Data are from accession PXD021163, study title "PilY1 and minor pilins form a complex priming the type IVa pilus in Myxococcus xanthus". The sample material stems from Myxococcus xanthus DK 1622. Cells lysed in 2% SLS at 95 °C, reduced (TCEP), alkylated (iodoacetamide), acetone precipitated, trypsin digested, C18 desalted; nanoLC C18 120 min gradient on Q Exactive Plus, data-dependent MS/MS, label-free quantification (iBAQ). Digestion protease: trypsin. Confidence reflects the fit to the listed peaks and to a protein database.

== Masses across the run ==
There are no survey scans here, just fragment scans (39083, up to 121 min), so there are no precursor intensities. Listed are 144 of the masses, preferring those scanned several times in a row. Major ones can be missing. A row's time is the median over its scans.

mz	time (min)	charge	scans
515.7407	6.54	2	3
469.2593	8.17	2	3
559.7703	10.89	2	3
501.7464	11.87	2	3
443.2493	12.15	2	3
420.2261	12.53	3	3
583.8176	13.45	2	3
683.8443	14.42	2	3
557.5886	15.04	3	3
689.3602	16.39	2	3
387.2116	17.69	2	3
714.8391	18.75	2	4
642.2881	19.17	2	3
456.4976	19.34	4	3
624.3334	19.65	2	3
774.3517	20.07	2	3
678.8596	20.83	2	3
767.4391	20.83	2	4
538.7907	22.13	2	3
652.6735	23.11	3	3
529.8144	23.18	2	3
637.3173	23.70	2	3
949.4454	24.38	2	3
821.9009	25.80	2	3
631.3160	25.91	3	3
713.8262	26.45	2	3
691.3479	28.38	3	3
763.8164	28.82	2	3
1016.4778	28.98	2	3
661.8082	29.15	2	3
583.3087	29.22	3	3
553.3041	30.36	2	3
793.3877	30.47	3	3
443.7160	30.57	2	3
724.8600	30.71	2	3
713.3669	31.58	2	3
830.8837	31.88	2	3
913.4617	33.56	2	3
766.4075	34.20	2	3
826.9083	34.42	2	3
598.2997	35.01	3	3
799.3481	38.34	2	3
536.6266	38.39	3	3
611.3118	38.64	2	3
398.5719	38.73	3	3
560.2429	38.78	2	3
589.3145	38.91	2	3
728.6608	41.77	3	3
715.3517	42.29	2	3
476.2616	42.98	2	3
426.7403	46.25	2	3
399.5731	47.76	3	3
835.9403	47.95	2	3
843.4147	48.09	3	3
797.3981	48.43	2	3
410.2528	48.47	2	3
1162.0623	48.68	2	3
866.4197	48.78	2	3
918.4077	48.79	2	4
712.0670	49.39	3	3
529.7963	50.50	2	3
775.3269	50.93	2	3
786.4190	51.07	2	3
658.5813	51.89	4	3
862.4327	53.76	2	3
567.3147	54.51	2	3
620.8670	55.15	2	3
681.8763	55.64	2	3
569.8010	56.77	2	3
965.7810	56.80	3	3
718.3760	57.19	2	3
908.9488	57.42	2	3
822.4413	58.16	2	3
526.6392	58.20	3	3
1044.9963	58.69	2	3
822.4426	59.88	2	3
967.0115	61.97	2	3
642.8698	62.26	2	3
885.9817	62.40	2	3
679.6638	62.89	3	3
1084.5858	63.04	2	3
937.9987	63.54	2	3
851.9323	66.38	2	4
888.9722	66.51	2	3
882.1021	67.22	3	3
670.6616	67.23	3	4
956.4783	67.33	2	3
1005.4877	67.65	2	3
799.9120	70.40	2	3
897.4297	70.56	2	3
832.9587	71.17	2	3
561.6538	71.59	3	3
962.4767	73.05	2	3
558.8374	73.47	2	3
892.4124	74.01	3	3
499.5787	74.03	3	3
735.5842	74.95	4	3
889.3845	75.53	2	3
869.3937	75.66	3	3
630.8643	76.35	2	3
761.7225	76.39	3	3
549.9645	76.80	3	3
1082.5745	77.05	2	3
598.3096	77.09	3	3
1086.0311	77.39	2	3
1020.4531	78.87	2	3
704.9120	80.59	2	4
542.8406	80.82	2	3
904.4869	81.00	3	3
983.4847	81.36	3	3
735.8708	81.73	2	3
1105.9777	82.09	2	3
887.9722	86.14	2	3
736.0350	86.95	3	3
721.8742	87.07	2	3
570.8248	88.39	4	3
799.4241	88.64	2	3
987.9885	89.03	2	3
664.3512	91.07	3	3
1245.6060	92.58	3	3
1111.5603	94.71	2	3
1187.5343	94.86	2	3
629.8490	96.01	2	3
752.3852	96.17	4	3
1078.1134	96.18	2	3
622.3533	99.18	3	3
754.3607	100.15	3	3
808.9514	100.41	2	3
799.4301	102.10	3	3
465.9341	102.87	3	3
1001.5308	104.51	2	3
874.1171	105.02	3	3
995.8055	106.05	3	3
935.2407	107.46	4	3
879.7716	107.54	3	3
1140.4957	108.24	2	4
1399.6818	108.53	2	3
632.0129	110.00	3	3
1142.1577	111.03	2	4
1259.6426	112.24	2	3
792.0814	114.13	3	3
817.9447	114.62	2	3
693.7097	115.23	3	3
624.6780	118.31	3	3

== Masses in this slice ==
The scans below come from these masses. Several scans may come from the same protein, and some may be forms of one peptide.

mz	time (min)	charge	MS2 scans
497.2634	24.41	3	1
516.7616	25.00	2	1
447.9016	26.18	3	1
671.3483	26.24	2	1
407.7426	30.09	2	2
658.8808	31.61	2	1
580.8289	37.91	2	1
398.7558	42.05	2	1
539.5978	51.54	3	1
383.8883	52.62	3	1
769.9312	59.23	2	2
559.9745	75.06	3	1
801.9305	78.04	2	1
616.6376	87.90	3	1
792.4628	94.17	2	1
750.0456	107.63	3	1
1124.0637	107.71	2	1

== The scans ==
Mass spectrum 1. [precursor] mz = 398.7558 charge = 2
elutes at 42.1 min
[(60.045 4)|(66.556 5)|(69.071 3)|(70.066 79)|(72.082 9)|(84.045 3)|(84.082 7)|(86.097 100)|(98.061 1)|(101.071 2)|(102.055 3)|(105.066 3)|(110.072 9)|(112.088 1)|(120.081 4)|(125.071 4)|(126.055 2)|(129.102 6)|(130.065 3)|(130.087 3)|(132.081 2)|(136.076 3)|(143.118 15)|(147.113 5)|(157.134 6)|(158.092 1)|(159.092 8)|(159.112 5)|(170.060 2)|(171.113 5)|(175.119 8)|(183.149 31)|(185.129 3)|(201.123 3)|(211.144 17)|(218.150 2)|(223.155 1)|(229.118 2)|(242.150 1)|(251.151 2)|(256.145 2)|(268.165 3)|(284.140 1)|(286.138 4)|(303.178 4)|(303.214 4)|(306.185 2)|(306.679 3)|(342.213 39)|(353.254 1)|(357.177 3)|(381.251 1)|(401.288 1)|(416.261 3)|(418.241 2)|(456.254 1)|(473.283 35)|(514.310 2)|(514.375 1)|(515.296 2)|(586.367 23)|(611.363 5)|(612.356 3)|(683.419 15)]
Peak identities: 70.07 -> immonium P; 86.10 -> immonium L/I; 112.09 -> immonium R-17; 143.12 -> int(LG-28); 158.09 -> y1-17; 171.11 -> int(LG); 175.12 -> y1; 183.15 -> a2; 211.14 -> b2; 242.15 -> int(LGA); 268.17 -> int(PLG); 303.18 -> y3; 342.21 -> y7(2+); 353.25 -> a4; 381.25 -> b4; 416.26 -> y4; 456.25 -> y5-17; 473.28 -> y5; 586.37 -> y6; 683.42 -> y7
Peptide: IPLGLGAR, near certain, 99%
Source protein: DAC domain-containing protein (MXAN_3199, Q1D7H3)

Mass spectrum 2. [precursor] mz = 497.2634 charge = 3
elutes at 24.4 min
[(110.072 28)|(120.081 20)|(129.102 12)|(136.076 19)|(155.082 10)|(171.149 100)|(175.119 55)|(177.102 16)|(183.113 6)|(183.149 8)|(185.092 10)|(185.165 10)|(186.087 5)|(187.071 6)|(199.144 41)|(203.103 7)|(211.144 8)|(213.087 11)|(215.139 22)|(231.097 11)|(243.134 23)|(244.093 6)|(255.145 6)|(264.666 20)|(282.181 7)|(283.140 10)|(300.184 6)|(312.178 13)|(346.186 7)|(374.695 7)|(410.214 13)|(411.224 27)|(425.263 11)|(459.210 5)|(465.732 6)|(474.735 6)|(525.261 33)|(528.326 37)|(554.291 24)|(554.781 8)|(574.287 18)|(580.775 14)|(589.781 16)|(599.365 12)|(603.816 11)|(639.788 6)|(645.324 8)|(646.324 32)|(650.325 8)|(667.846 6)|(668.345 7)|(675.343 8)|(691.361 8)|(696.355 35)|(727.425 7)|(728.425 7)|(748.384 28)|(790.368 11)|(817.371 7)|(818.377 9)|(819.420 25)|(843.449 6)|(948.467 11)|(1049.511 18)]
Peak identities: 110.07 -> immonium H; 171.15 -> a2; 175.12 -> y1; 199.14 -> b2; 203.10 -> int(ET-28); 213.09 -> int(ET-18); 215.14 -> int(LE-28); 231.10 -> int(ET); 243.13 -> int(LE); 312.18 -> y2; 346.19 -> y5(2+); 374.70 -> y6(2+); 410.21 -> y7(2+); 425.26 -> y3; 465.73 -> y8-18(2+); 474.74 -> y8(2+); 525.26 -> y9(2+); 580.78 -> y10-18(2+); 589.78 -> y10(2+); 646.32 -> y11(2+); 691.36 -> y5; 748.38 -> y6; 819.42 -> y7; 948.47 -> y8; 1049.51 -> y9
Peptide: VVLETEAGHEIHR, near certain, 99%
Source protein: DUF2914 domain-containing protein (MXAN_2025, Q1DAR9)

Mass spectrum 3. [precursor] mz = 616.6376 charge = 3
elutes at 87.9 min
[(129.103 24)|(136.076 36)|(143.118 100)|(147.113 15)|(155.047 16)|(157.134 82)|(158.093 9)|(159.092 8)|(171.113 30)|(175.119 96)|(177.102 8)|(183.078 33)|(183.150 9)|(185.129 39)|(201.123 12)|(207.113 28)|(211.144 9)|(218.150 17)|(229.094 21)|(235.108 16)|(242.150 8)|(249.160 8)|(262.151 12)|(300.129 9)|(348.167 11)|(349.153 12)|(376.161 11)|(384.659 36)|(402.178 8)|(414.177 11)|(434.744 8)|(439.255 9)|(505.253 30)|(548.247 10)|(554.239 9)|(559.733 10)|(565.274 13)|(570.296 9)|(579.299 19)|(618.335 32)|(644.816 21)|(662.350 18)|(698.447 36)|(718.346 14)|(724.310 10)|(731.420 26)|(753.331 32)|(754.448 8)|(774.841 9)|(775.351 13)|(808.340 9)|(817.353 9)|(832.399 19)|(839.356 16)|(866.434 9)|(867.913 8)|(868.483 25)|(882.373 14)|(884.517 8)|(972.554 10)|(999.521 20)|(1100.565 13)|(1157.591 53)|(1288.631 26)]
Peak identities: 143.12 -> int(LG-28); 157.13 -> a2; 158.09 -> y1-17; 159.09 -> immonium W; 171.11 -> int(LG); 175.12 -> y1; 185.13 -> b2; 229.09 -> int(GGN); 242.15 -> b3; 262.15 -> y2; 300.13 -> int(AGGN); 376.16 -> int(GGNF); 434.74 -> y7(2+); 505.25 -> y4; 570.30 -> y10-18(2+); 579.30 -> y10(2+); 618.34 -> y5; 644.82 -> y11(2+); 718.35 -> y12(2+); 731.42 -> y6; 832.40 -> y15(2+); 867.91 -> y16(2+); 868.48 -> y7; 999.52 -> y8; 1100.57 -> y9; 1157.59 -> y10; 1288.63 -> y11
Peptide: LAGGNFMGTMHLLGWSR, near certain, 99%
Source protein: Lipoprotein (MXAN_2903, Q1D8A9)

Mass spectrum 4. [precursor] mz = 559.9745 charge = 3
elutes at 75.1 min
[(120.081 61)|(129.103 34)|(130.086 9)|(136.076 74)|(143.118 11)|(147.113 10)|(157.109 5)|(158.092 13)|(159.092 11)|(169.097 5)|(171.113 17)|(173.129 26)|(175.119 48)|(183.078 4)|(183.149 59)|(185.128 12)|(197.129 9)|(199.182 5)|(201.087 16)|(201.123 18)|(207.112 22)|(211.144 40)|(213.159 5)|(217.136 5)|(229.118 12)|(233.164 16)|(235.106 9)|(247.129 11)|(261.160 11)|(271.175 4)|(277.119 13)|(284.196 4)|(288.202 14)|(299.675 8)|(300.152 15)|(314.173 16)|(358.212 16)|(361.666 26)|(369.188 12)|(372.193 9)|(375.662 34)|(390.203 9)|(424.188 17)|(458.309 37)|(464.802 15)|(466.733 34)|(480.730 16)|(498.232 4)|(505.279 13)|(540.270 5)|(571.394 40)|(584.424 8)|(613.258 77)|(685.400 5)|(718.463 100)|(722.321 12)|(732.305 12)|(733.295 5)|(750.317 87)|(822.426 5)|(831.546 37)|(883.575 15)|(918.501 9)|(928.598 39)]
Peak identities: 120.08 -> immonium F; 143.12 -> int(LG-28); 157.11 -> y1-18; 158.09 -> y1-17; 171.11 -> int(LG); 175.12 -> y1; 183.15 -> int(PL-28); 211.14 -> int(PL); 233.16 -> int(LF-28); 261.16 -> int(LF); 271.18 -> y2-17; 284.20 -> int(LGL); 288.20 -> y2; 358.21 -> int(PLF); 369.19 -> b3; 375.66 -> b6(2+); 424.19 -> b7(2+); 458.31 -> y4; 464.80 -> y8(2+); 480.73 -> b8(2+); 498.23 -> b4; 571.39 -> y5; 613.26 -> b5; 718.46 -> y6; 722.32 -> a6; 732.31 -> b6-18; 733.30 -> b6-17; 750.32 -> b6; 831.55 -> y7; 928.60 -> y8
Peptide: RPDEDHPLFLGLLR, near certain, 99%
Source protein: Response regulator (MXAN_6099, Q1CZD9)

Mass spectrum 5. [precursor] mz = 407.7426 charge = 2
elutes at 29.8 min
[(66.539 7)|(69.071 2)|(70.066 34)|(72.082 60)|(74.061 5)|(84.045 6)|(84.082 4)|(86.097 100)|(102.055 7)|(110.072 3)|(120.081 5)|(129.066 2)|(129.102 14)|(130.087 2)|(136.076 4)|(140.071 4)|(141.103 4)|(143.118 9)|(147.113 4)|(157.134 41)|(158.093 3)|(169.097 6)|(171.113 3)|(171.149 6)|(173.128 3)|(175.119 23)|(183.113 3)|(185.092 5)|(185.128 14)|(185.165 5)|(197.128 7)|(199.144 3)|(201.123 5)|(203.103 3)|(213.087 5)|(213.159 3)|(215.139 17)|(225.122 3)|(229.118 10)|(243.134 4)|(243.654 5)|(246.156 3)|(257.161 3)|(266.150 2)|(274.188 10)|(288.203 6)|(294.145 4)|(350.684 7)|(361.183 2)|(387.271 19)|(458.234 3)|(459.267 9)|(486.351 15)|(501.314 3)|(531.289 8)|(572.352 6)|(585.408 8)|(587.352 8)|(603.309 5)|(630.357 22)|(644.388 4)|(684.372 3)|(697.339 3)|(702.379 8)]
Peak identities: 72.08 -> immonium V; 84.05 -> immonium E-18; 86.10 -> immonium L/I; 102.06 -> immonium E; 157.13 -> a2; 158.09 -> y1-17; 175.12 -> y1; 185.13 -> b2; 185.17 -> int(VI-28); 213.16 -> int(VI); 288.20 -> y2; 387.27 -> y3; 501.31 -> y4; 630.36 -> y5; 684.37 -> y6-17
Peptide: LAENVIR, likely, 80%

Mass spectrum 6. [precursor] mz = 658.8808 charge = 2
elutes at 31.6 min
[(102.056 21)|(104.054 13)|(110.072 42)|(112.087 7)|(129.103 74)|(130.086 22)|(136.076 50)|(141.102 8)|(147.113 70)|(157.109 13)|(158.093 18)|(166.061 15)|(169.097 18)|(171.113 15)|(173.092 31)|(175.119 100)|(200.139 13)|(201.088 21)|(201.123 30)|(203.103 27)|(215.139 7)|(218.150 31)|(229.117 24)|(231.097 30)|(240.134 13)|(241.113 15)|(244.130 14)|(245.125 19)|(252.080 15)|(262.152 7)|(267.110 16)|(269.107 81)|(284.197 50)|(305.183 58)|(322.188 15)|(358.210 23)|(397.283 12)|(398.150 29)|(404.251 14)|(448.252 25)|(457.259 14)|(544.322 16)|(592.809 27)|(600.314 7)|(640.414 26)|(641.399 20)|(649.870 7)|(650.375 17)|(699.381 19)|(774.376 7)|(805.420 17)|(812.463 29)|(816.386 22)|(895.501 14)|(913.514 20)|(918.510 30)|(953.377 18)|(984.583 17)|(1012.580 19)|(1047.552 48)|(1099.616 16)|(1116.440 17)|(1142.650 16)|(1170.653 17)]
Peak identities: 102.06 -> immonium E; 112.09 -> immonium R-17; 129.10 -> y1-18; 130.09 -> y1-17; 147.11 -> y1; 200.14 -> y2-18; 201.12 -> y2-17; 218.15 -> y2; 305.18 -> y3; 404.25 -> y4; 448.25 -> b8-18(2+); 457.26 -> b8(2+); 600.31 -> b5; 649.87 -> p-18(2+); 650.38 -> p-17(2+); 699.38 -> b6; 812.46 -> b7; 895.50 -> b8-18; 913.51 -> b8; 984.58 -> a9; 1012.58 -> b9; 1099.62 -> b10; 1142.65 -> y11-18; 1170.65 -> b11
Peptide: RLSNEVLTVSAK, near certain, 99%
Source protein: Uncharacterized protein (MXAN_6757, Q1CXJ9)

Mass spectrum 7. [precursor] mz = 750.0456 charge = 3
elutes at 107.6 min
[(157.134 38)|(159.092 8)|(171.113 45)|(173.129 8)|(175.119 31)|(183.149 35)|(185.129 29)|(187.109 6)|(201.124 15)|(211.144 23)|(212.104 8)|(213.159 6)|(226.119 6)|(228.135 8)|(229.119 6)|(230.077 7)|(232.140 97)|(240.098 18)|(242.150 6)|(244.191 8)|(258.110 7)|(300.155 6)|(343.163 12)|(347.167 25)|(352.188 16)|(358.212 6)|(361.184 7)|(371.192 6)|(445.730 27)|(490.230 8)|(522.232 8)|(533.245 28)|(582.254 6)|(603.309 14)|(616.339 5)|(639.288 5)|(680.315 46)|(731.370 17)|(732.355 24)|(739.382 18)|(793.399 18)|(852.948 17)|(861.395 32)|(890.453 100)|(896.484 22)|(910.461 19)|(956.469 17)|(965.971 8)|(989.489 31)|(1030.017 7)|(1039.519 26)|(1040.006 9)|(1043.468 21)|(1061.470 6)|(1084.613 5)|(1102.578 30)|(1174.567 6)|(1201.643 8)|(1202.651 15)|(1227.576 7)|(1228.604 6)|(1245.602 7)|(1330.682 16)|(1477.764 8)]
Peak identities: 171.11 -> b2; 175.12 -> y1; 232.14 -> y2; 300.16 -> b3; 343.16 -> int(DNL); 361.18 -> y3; 371.19 -> int(IEQ); 490.23 -> y4; 603.31 -> y5; 732.36 -> y6; 739.38 -> y12(2+); 852.95 -> y14(2+); 861.40 -> y7; 910.46 -> y15(2+); 965.97 -> y16-17(2+); 989.49 -> y8; 1030.02 -> y17-18(2+); 1102.58 -> y9; 1201.64 -> y10; 1202.65 -> y10 13C; 1330.68 -> y11; 1477.76 -> y12
Peptide: GIEQDNLFEVLKEELEEGR isolated at M+1, near certain, 99%
Source protein: Uncharacterized protein (MXAN_3350, Q1D725)

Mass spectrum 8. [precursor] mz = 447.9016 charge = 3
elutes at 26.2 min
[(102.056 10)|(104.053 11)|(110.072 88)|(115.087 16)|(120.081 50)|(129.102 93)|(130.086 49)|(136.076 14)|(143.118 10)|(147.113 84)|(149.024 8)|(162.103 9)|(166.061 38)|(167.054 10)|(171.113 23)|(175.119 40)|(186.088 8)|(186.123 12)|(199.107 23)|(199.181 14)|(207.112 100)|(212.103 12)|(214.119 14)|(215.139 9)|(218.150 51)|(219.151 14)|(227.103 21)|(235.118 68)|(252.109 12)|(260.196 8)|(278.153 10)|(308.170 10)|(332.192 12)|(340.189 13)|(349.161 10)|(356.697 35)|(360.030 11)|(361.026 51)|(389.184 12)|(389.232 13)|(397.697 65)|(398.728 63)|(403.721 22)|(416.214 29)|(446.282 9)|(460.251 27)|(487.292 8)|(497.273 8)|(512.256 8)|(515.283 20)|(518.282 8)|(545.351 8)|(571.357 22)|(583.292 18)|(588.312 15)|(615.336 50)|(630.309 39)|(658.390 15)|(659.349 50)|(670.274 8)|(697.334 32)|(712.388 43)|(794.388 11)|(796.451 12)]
Peak identities: 102.06 -> immonium E; 129.10 -> y1-18; 130.09 -> y1-17; 147.11 -> y1; 186.12 -> b2; 308.17 -> y5(2+); 340.19 -> int(PEL); 356.70 -> y6(2+); 416.21 -> b4; 497.27 -> b5-18; 515.28 -> b5; 518.28 -> y4; 615.34 -> y5; 630.31 -> b6; 712.39 -> y6
Peptide: KGTEVDPPELEK, near certain, 99%
Source protein: Uncharacterized protein (MXAN_6757, Q1CXJ9)
Probably mixed in: TPNASFMK (2+, m/z 448.22): 199.11 -> b2; 278.15 -> y2; 512.26 -> y4; 583.29 -> y5; 697.33 -> y6; 794.39 -> y7

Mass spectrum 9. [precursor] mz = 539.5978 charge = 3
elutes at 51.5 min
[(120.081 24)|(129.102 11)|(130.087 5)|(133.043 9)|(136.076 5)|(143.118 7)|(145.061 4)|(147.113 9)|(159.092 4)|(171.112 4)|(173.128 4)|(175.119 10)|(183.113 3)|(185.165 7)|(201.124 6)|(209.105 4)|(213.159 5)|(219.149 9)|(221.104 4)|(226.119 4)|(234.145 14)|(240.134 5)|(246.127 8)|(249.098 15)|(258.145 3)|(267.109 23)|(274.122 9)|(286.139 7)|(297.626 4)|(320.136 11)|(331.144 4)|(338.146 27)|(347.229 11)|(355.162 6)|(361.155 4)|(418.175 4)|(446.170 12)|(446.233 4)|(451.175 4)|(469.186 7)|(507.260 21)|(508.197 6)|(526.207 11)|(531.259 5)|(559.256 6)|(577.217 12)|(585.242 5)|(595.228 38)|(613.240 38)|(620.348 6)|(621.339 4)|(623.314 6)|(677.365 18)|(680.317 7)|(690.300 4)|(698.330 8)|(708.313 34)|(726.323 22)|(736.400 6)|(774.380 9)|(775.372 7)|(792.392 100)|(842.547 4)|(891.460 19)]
Peak identities: none made
Peptide: none found

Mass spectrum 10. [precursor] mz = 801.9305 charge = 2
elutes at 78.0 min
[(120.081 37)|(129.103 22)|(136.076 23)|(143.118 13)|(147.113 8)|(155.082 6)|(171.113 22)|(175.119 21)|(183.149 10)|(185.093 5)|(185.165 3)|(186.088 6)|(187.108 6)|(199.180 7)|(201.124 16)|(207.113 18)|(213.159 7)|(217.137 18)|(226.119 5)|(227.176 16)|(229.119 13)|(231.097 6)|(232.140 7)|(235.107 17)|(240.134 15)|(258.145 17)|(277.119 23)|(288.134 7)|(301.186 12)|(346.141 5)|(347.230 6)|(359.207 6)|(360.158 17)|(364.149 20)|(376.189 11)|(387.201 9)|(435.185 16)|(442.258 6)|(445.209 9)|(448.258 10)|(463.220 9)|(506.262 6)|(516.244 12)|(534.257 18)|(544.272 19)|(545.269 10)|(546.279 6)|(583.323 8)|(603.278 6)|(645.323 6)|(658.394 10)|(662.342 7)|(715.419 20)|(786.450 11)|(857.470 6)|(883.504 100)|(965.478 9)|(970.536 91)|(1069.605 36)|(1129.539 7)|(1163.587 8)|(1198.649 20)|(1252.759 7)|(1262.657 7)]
Peak identities: 120.08 -> immonium F; 129.10 -> y1-18; 143.12 -> a2; 147.11 -> y1; 155.08 -> int(GP); 171.11 -> b2; 185.09 -> int(SP); 187.11 -> int(VS); 201.12 -> int(EV-28); 207.11 -> int(SF-28); 226.12 -> int(PAG); 229.12 -> int(EV); 235.11 -> int(SF); 240.13 -> b3-18; 258.15 -> b3; 277.12 -> int(FE); 301.19 -> y3; 346.14 -> int(SFE-18); 364.15 -> int(SFE); 376.19 -> int(FEV); 387.20 -> b4-18; 435.19 -> int(ASFE); 442.26 -> y9(2+); 448.26 -> y4; 463.22 -> int(SFEV); 506.26 -> a5; 516.24 -> b5-18; 534.26 -> b5; 583.32 -> int(PAGPLF); 658.39 -> y6; 715.42 -> y7; 786.45 -> y8; 883.50 -> y9; 970.54 -> y10; 1069.61 -> y11; 1198.65 -> y12
Peptide: VASFEVSPAGPLFGPK, near certain, 99%
Source protein: tRNA pseudouridine synthase D (truD, Q1D1X5)

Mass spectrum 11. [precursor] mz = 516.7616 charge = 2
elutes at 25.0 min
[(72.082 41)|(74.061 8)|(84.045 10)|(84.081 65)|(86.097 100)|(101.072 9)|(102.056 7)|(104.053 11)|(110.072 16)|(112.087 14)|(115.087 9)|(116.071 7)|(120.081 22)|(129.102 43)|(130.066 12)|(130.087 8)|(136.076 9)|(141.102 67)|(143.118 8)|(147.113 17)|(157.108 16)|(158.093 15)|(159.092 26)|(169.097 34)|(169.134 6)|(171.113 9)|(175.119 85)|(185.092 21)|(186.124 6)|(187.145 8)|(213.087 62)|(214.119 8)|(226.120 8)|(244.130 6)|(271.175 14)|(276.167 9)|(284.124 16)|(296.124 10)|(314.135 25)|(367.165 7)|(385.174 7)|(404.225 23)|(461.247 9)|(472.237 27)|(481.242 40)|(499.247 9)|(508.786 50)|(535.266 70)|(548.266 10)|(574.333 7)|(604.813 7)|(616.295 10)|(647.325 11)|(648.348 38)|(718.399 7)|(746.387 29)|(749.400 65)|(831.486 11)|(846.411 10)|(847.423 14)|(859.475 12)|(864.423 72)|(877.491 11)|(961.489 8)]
Peak identities: 74.06 -> immonium T; 84.05 -> immonium Q-17; 86.10 -> immonium L/I; 101.07 -> immonium Q; 104.05 -> immonium M; 112.09 -> immonium R-17; 141.10 -> a2; 157.11 -> y1-18; 158.09 -> y1-17; 169.10 -> b2; 175.12 -> y1; 185.09 -> int(PD-28); 213.09 -> int(PD); 276.17 -> y2; 284.12 -> b3; 296.12 -> int(PDT-18); 314.14 -> int(PDT); 367.17 -> b4-18; 385.17 -> b4; 404.23 -> y3; 472.24 -> y8-18(2+); 481.24 -> y8(2+); 535.27 -> y4; 648.35 -> y5; 749.40 -> y6; 846.41 -> y7-18; 864.42 -> y7
Peptide: APDTLMQTR, near certain, 99%
Source protein: DAC domain-containing protein (MXAN_3199, Q1D7H3)

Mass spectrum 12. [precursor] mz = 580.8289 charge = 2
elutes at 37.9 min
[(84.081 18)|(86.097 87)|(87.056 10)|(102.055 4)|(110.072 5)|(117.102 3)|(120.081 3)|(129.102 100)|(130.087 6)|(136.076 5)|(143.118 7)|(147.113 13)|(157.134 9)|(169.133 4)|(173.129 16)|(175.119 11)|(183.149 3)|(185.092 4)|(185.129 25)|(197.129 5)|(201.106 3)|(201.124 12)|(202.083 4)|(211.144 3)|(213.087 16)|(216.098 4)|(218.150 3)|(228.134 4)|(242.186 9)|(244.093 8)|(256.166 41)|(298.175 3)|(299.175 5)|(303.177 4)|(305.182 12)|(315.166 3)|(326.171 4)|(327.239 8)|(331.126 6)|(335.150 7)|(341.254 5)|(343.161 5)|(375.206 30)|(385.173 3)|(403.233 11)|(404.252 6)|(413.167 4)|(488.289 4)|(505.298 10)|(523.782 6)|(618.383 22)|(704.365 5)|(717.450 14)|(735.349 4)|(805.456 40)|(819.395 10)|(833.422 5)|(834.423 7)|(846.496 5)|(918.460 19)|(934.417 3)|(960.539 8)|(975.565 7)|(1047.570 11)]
Relative to scan 6, this peptide measures about 156.10 Da lighter. The peaks in common include scan 6's y1, y2, y3 and y4.
Peak identities: 84.08 -> immonium K-17; 86.10 -> immonium L/I; 87.06 -> immonium N; 102.06 -> immonium E; 129.10 -> y1-18; 130.09 -> y1-17; 147.11 -> y1; 173.13 -> a2; 201.12 -> b2; 218.15 -> y2; 305.18 -> y3; 315.17 -> b3; 331.13 -> int(SNE); 343.16 -> int(NEV); 404.25 -> y4; 505.30 -> y5; 618.38 -> y6; 717.45 -> y7; 846.50 -> y8; 960.54 -> y9; 1047.57 -> y10
Peptide: LSNEVLTVSAK, near certain, 99%
Source protein: Uncharacterized protein (MXAN_6757, Q1CXJ9)

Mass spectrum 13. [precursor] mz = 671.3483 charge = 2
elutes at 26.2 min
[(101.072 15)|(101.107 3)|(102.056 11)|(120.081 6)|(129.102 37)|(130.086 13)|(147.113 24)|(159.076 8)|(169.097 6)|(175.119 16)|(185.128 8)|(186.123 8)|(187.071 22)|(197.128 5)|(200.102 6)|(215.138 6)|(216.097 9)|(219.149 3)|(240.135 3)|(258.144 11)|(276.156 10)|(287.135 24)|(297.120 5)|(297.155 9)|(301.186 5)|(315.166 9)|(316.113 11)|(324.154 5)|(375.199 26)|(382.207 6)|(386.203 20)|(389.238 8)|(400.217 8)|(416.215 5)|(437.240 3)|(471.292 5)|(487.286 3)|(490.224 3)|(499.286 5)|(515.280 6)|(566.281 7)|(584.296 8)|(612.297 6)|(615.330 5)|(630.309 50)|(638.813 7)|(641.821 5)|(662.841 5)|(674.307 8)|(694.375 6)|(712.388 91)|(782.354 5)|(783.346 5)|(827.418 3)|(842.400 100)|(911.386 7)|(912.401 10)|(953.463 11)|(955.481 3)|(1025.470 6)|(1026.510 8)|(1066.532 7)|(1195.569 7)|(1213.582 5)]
The same neutral mass as scan 8, at another charge and at about the same time. The peaks in common include that scan's b2, b4, b5, b6, y1, y5 and y6.
Peak identities: 101.11 -> a1; 102.06 -> immonium E; 129.10 -> y1-18; 130.09 -> y1-17; 147.11 -> y1; 169.10 -> b2-17; 186.12 -> b2; 258.14 -> y2-18; 276.16 -> y2; 324.15 -> int(PPE); 389.24 -> y3; 416.22 -> b4; 437.24 -> int(PPEL); 487.29 -> a5; 515.28 -> b5; 566.28 -> int(PPELE); 612.30 -> b6-18; 615.33 -> y5; 630.31 -> b6; 662.84 -> p-17(2+); 694.38 -> y6-18; 712.39 -> y6; 827.42 -> y7; 953.46 -> b9; 1066.53 -> b10; 1195.57 -> b11; 1213.58 -> y11
Peptide: KGTEVDPPELEK, near certain, 98%
Source protein: Uncharacterized protein (MXAN_6757, Q1CXJ9)

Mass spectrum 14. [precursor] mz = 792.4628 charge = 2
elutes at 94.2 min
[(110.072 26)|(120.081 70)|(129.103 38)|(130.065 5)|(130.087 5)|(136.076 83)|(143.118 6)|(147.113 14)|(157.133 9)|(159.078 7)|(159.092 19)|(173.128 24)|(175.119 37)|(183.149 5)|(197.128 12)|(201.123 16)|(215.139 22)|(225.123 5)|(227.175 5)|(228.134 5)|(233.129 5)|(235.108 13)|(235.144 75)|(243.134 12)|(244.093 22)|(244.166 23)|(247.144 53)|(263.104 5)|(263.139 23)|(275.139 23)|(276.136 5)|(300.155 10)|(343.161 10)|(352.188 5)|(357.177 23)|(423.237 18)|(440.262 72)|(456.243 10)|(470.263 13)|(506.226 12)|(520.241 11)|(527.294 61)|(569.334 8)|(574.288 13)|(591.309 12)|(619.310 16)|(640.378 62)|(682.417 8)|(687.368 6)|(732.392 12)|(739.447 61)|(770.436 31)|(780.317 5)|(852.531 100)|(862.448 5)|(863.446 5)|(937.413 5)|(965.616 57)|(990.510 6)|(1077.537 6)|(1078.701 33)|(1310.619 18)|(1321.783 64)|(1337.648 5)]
Peak identities: 136.08 -> immonium Y; 173.13 -> int(LS-28); 175.12 -> y1; 201.12 -> int(LS); 215.14 -> int(EL-28); 225.12 -> int(EL-18); 227.18 -> int(LI); 235.14 -> a2; 243.13 -> int(EL); 244.09 -> int(GGE); 263.14 -> b2; 300.16 -> int(GEL); 343.16 -> int(VGGE); 357.18 -> int(GGEL); 423.24 -> y4-17; 440.26 -> y4; 506.23 -> b5; 527.29 -> y5; 619.31 -> b6; 640.38 -> y6; 732.39 -> b7; 739.45 -> y7; 852.53 -> y8; 965.62 -> y9; 1078.70 -> y10; 1321.78 -> y13
Peptide: YVGGELILVLSPPAR, near certain, 99%
Source protein: Uncharacterized protein (MXAN_6757, Q1CXJ9)

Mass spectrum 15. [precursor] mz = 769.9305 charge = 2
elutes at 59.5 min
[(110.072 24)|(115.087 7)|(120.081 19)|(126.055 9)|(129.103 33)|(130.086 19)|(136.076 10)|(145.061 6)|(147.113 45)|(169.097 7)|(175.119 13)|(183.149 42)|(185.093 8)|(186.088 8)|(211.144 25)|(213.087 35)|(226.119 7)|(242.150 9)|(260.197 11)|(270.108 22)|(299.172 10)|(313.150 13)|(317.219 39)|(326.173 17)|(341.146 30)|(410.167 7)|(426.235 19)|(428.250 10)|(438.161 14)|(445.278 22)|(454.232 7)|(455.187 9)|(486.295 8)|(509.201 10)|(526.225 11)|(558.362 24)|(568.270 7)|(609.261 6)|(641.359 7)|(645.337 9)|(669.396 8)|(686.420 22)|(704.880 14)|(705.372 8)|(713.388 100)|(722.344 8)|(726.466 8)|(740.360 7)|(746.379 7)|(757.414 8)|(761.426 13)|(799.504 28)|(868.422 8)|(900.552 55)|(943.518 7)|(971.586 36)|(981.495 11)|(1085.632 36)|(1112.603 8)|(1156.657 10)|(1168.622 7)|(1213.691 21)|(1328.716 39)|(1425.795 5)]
Peak identities: 129.10 -> y1-18; 130.09 -> y1-17; 147.11 -> y1; 183.15 -> a2; 185.09 -> int(PN(deam)-28); 186.09 -> int(AN); 211.14 -> b2; 213.09 -> int(PN(deam)); 242.15 -> int(LQ); 260.20 -> y2; 270.11 -> int(PN(deam)G); 299.17 -> int(LQG); 317.22 -> y3; 326.17 -> b3; 341.15 -> int(PN(deam)GA); 426.24 -> a5; 428.25 -> y4-17; 445.28 -> y4; 454.23 -> b5; 455.19 -> int(PN(deam)GAN); 486.30 -> y9(2+); 526.23 -> int(PN(deam)GANA); 558.36 -> y5; 568.27 -> b6; 669.40 -> y6-17; 686.42 -> y6; 704.88 -> y14-17(2+); 713.39 -> y14(2+); 722.34 -> b8-18; 740.36 -> b8; 799.50 -> y7; 900.55 -> y8; 971.59 -> y9; 981.50 -> b10; 1085.63 -> y10; 1213.69 -> y12; 1328.72 -> y13
Peptide: LPN(deam)GANATLQLQGIK, near certain, 99%
Source protein: Uncharacterized protein (MXAN_6757, Q1CXJ9)

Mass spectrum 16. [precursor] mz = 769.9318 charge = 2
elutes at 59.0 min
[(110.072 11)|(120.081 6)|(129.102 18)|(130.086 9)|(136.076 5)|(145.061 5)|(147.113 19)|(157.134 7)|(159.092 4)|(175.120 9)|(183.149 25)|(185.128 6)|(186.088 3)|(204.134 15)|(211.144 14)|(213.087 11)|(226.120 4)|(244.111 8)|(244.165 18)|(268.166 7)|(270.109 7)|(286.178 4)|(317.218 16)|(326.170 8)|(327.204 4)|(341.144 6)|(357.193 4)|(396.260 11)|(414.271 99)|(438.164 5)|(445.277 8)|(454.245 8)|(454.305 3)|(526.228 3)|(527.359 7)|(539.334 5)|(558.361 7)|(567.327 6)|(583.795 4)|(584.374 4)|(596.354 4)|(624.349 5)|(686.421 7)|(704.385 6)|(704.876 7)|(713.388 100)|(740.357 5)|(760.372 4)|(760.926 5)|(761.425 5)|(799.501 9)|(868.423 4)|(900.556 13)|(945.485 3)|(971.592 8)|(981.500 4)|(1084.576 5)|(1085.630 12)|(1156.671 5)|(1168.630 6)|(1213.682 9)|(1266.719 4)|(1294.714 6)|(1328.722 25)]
The same precursor as scan 15. Recurring here: that scan's y6, y7, y8, y9, y10, y12, y13 and y14(2+).
Peak identities: 129.10 -> y1-18; 130.09 -> y1-17; 147.11 -> y1; 183.15 -> a2; 186.09 -> int(AN); 211.14 -> b2; 213.09 -> int(PN(deam)); 268.17 -> int(ATL-18); 270.11 -> int(PN(deam)G); 286.18 -> int(ATL); 317.22 -> y3; 326.17 -> b3; 341.14 -> int(PN(deam)GA); 445.28 -> y4; 526.23 -> int(PN(deam)GANA); 558.36 -> y5; 686.42 -> y6; 704.39 -> y14-18(2+); 704.88 -> y14-17(2+); 713.39 -> y14(2+); 740.36 -> b8; 760.93 -> p-18(2+); 761.43 -> p-17(2+); 799.50 -> y7; 900.56 -> y8; 971.59 -> y9; 981.50 -> b10; 1085.63 -> y10; 1156.67 -> y11; 1213.68 -> y12; 1328.72 -> y13
Peptide: LPN(deam)GANATLQLQGIK, near certain, 99%
Source protein: Uncharacterized protein (MXAN_6757, Q1CXJ9)

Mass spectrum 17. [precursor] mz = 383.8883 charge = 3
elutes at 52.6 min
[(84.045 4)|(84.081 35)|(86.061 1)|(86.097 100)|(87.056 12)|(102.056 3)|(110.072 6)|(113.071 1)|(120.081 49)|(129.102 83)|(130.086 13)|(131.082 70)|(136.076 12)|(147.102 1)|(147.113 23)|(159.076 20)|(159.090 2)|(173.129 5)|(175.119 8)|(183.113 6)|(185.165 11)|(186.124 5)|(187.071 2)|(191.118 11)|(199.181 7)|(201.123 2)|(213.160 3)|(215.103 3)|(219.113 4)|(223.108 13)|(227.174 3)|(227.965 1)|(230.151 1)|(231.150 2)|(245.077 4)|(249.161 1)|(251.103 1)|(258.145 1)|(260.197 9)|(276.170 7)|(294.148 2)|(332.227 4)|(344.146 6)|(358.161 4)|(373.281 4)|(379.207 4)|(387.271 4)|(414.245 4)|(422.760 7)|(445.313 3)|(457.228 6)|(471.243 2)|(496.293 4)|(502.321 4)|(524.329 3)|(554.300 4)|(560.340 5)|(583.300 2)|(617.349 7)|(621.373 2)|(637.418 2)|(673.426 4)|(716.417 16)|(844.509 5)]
Peak identities: 84.05 -> immonium E-18; 84.08 -> immonium K-17; 86.10 -> immonium L/I; 102.06 -> immonium E; 120.08 -> immonium F; 129.10 -> y1-18; 130.09 -> y1-17; 131.08 -> a2; 147.11 -> y1; 159.08 -> b2; 191.12 -> int(AF-28); 199.18 -> int(LI-28); 215.10 -> int(VD); 219.11 -> int(AF); 227.17 -> int(LI); 245.08 -> int(DE); 260.20 -> y2; 276.17 -> int(FK); 344.15 -> int(VDE); 358.16 -> int(DEL); 373.28 -> y3; 414.25 -> y7-17(2+); 422.76 -> y7(2+); 457.23 -> int(VDEL); 471.24 -> int(DELI); 496.29 -> y8(2+); 502.32 -> y4; 617.35 -> y5; 716.42 -> y6; 844.51 -> y7
Peptide: SAFKVDELIK, near certain, 99%
Source protein: Ribosomal RNA large subunit methyltransferase E (rlmE, Q1D841)

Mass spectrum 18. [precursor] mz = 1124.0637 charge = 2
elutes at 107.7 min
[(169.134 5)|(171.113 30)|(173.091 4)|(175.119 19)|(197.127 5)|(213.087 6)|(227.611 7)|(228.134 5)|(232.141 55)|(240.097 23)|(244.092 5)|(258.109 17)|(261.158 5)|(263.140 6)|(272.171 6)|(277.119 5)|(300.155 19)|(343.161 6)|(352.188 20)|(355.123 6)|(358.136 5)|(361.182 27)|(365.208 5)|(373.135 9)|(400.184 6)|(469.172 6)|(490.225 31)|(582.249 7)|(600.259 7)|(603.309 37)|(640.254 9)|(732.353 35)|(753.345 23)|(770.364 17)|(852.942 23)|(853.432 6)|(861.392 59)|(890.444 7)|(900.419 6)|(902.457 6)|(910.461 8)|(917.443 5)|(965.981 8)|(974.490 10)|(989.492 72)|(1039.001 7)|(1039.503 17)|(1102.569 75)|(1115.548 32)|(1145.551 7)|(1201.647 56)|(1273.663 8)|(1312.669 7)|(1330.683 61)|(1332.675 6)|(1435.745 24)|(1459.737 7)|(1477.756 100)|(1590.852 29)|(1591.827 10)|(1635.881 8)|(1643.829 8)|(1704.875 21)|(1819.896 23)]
Peak identities: 171.11 -> b2; 175.12 -> y1; 228.13 -> int(NL); 232.14 -> y2; 240.10 -> int(EQ-18); 244.09 -> int(QD); 258.11 -> int(EQ); 261.16 -> int(LF); 277.12 -> int(FE); 300.16 -> b3; 343.16 -> int(DNL); 355.12 -> int(EQD-18); 358.14 -> int(QDN); 361.18 -> y3; 373.14 -> int(EQD); 490.23 -> y4; 603.31 -> y5; 640.25 -> b6-17; 732.35 -> y6; 753.35 -> b7-17; 770.36 -> b7; 852.94 -> y14(2+); 861.39 -> y7; 900.42 -> b8-17; 910.46 -> y15(2+); 917.44 -> b8; 965.98 -> y16-17(2+); 974.49 -> y16(2+); 989.49 -> y8; 1039.00 -> y17(2+); 1102.57 -> y9; 1115.55 -> p-17(2+); 1145.55 -> b10; 1201.65 -> y10; 1312.67 -> y11-18; 1330.68 -> y11; 1459.74 -> y12-18; 1477.76 -> y12; 1590.85 -> y13; 1704.88 -> y14; 1819.90 -> y15
Peptide: GIEQDNLFEVLKEELEEGR, near certain, 99%
Source protein: Uncharacterized protein (MXAN_3350, Q1D725)

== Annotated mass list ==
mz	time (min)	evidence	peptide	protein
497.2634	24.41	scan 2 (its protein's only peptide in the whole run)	VVLETEAGHEIHR	DUF2914 domain-containing protein (Q1DAR9) (rests on one peptide)
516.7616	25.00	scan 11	APDTLMQTR	DAC domain-containing protein (Q1D7H3)
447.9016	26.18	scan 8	KGTEVDPPELEK	Uncharacterized protein (Q1CXJ9)
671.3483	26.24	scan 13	KGTEVDPPELEK	Uncharacterized protein (Q1CXJ9)
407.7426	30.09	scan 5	LAENVIR (uncertain)	-
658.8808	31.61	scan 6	RLSNEVLTVSAK	Uncharacterized protein (Q1CXJ9)
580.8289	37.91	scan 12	LSNEVLTVSAK	Uncharacterized protein (Q1CXJ9)
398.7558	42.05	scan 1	IPLGLGAR	DAC domain-containing protein (Q1D7H3)
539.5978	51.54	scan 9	unknown	-
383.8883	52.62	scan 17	SAFKVDELIK	rlmE
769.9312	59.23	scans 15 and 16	LPN(deam)GANATLQLQGIK	Uncharacterized protein (Q1CXJ9)
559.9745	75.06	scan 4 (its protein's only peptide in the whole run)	RPDEDHPLFLGLLR	Response regulator (Q1CZD9) (rests on one peptide)
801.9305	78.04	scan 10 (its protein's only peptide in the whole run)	VASFEVSPAGPLFGPK	truD (rests on one peptide)
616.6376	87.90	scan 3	LAGGNFMGTMHLLGWSR	Lipoprotein (Q1D8A9)
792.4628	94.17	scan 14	YVGGELILVLSPPAR	Uncharacterized protein (Q1CXJ9)
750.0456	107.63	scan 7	GIEQDNLFEVLKEELEEGR isolated at M+1	Uncharacterized protein (Q1D725)
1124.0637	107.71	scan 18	GIEQDNLFEVLKEELEEGR	Uncharacterized protein (Q1D725)

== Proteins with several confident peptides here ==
- Scans 1 and 11: 2 peptides of DAC domain-containing protein (MXAN_3199, Q1D7H3). These scans cover residues 58-66 and 188-195 of its 239 residues.
- Scans 6, 8, 12, 13, 14, 15 and 16: 5 peptides of Uncharacterized protein (MXAN_6757, Q1CXJ9). These scans cover residues 44-55, 72-83, 90-104 and 137-151 of its 151 residues.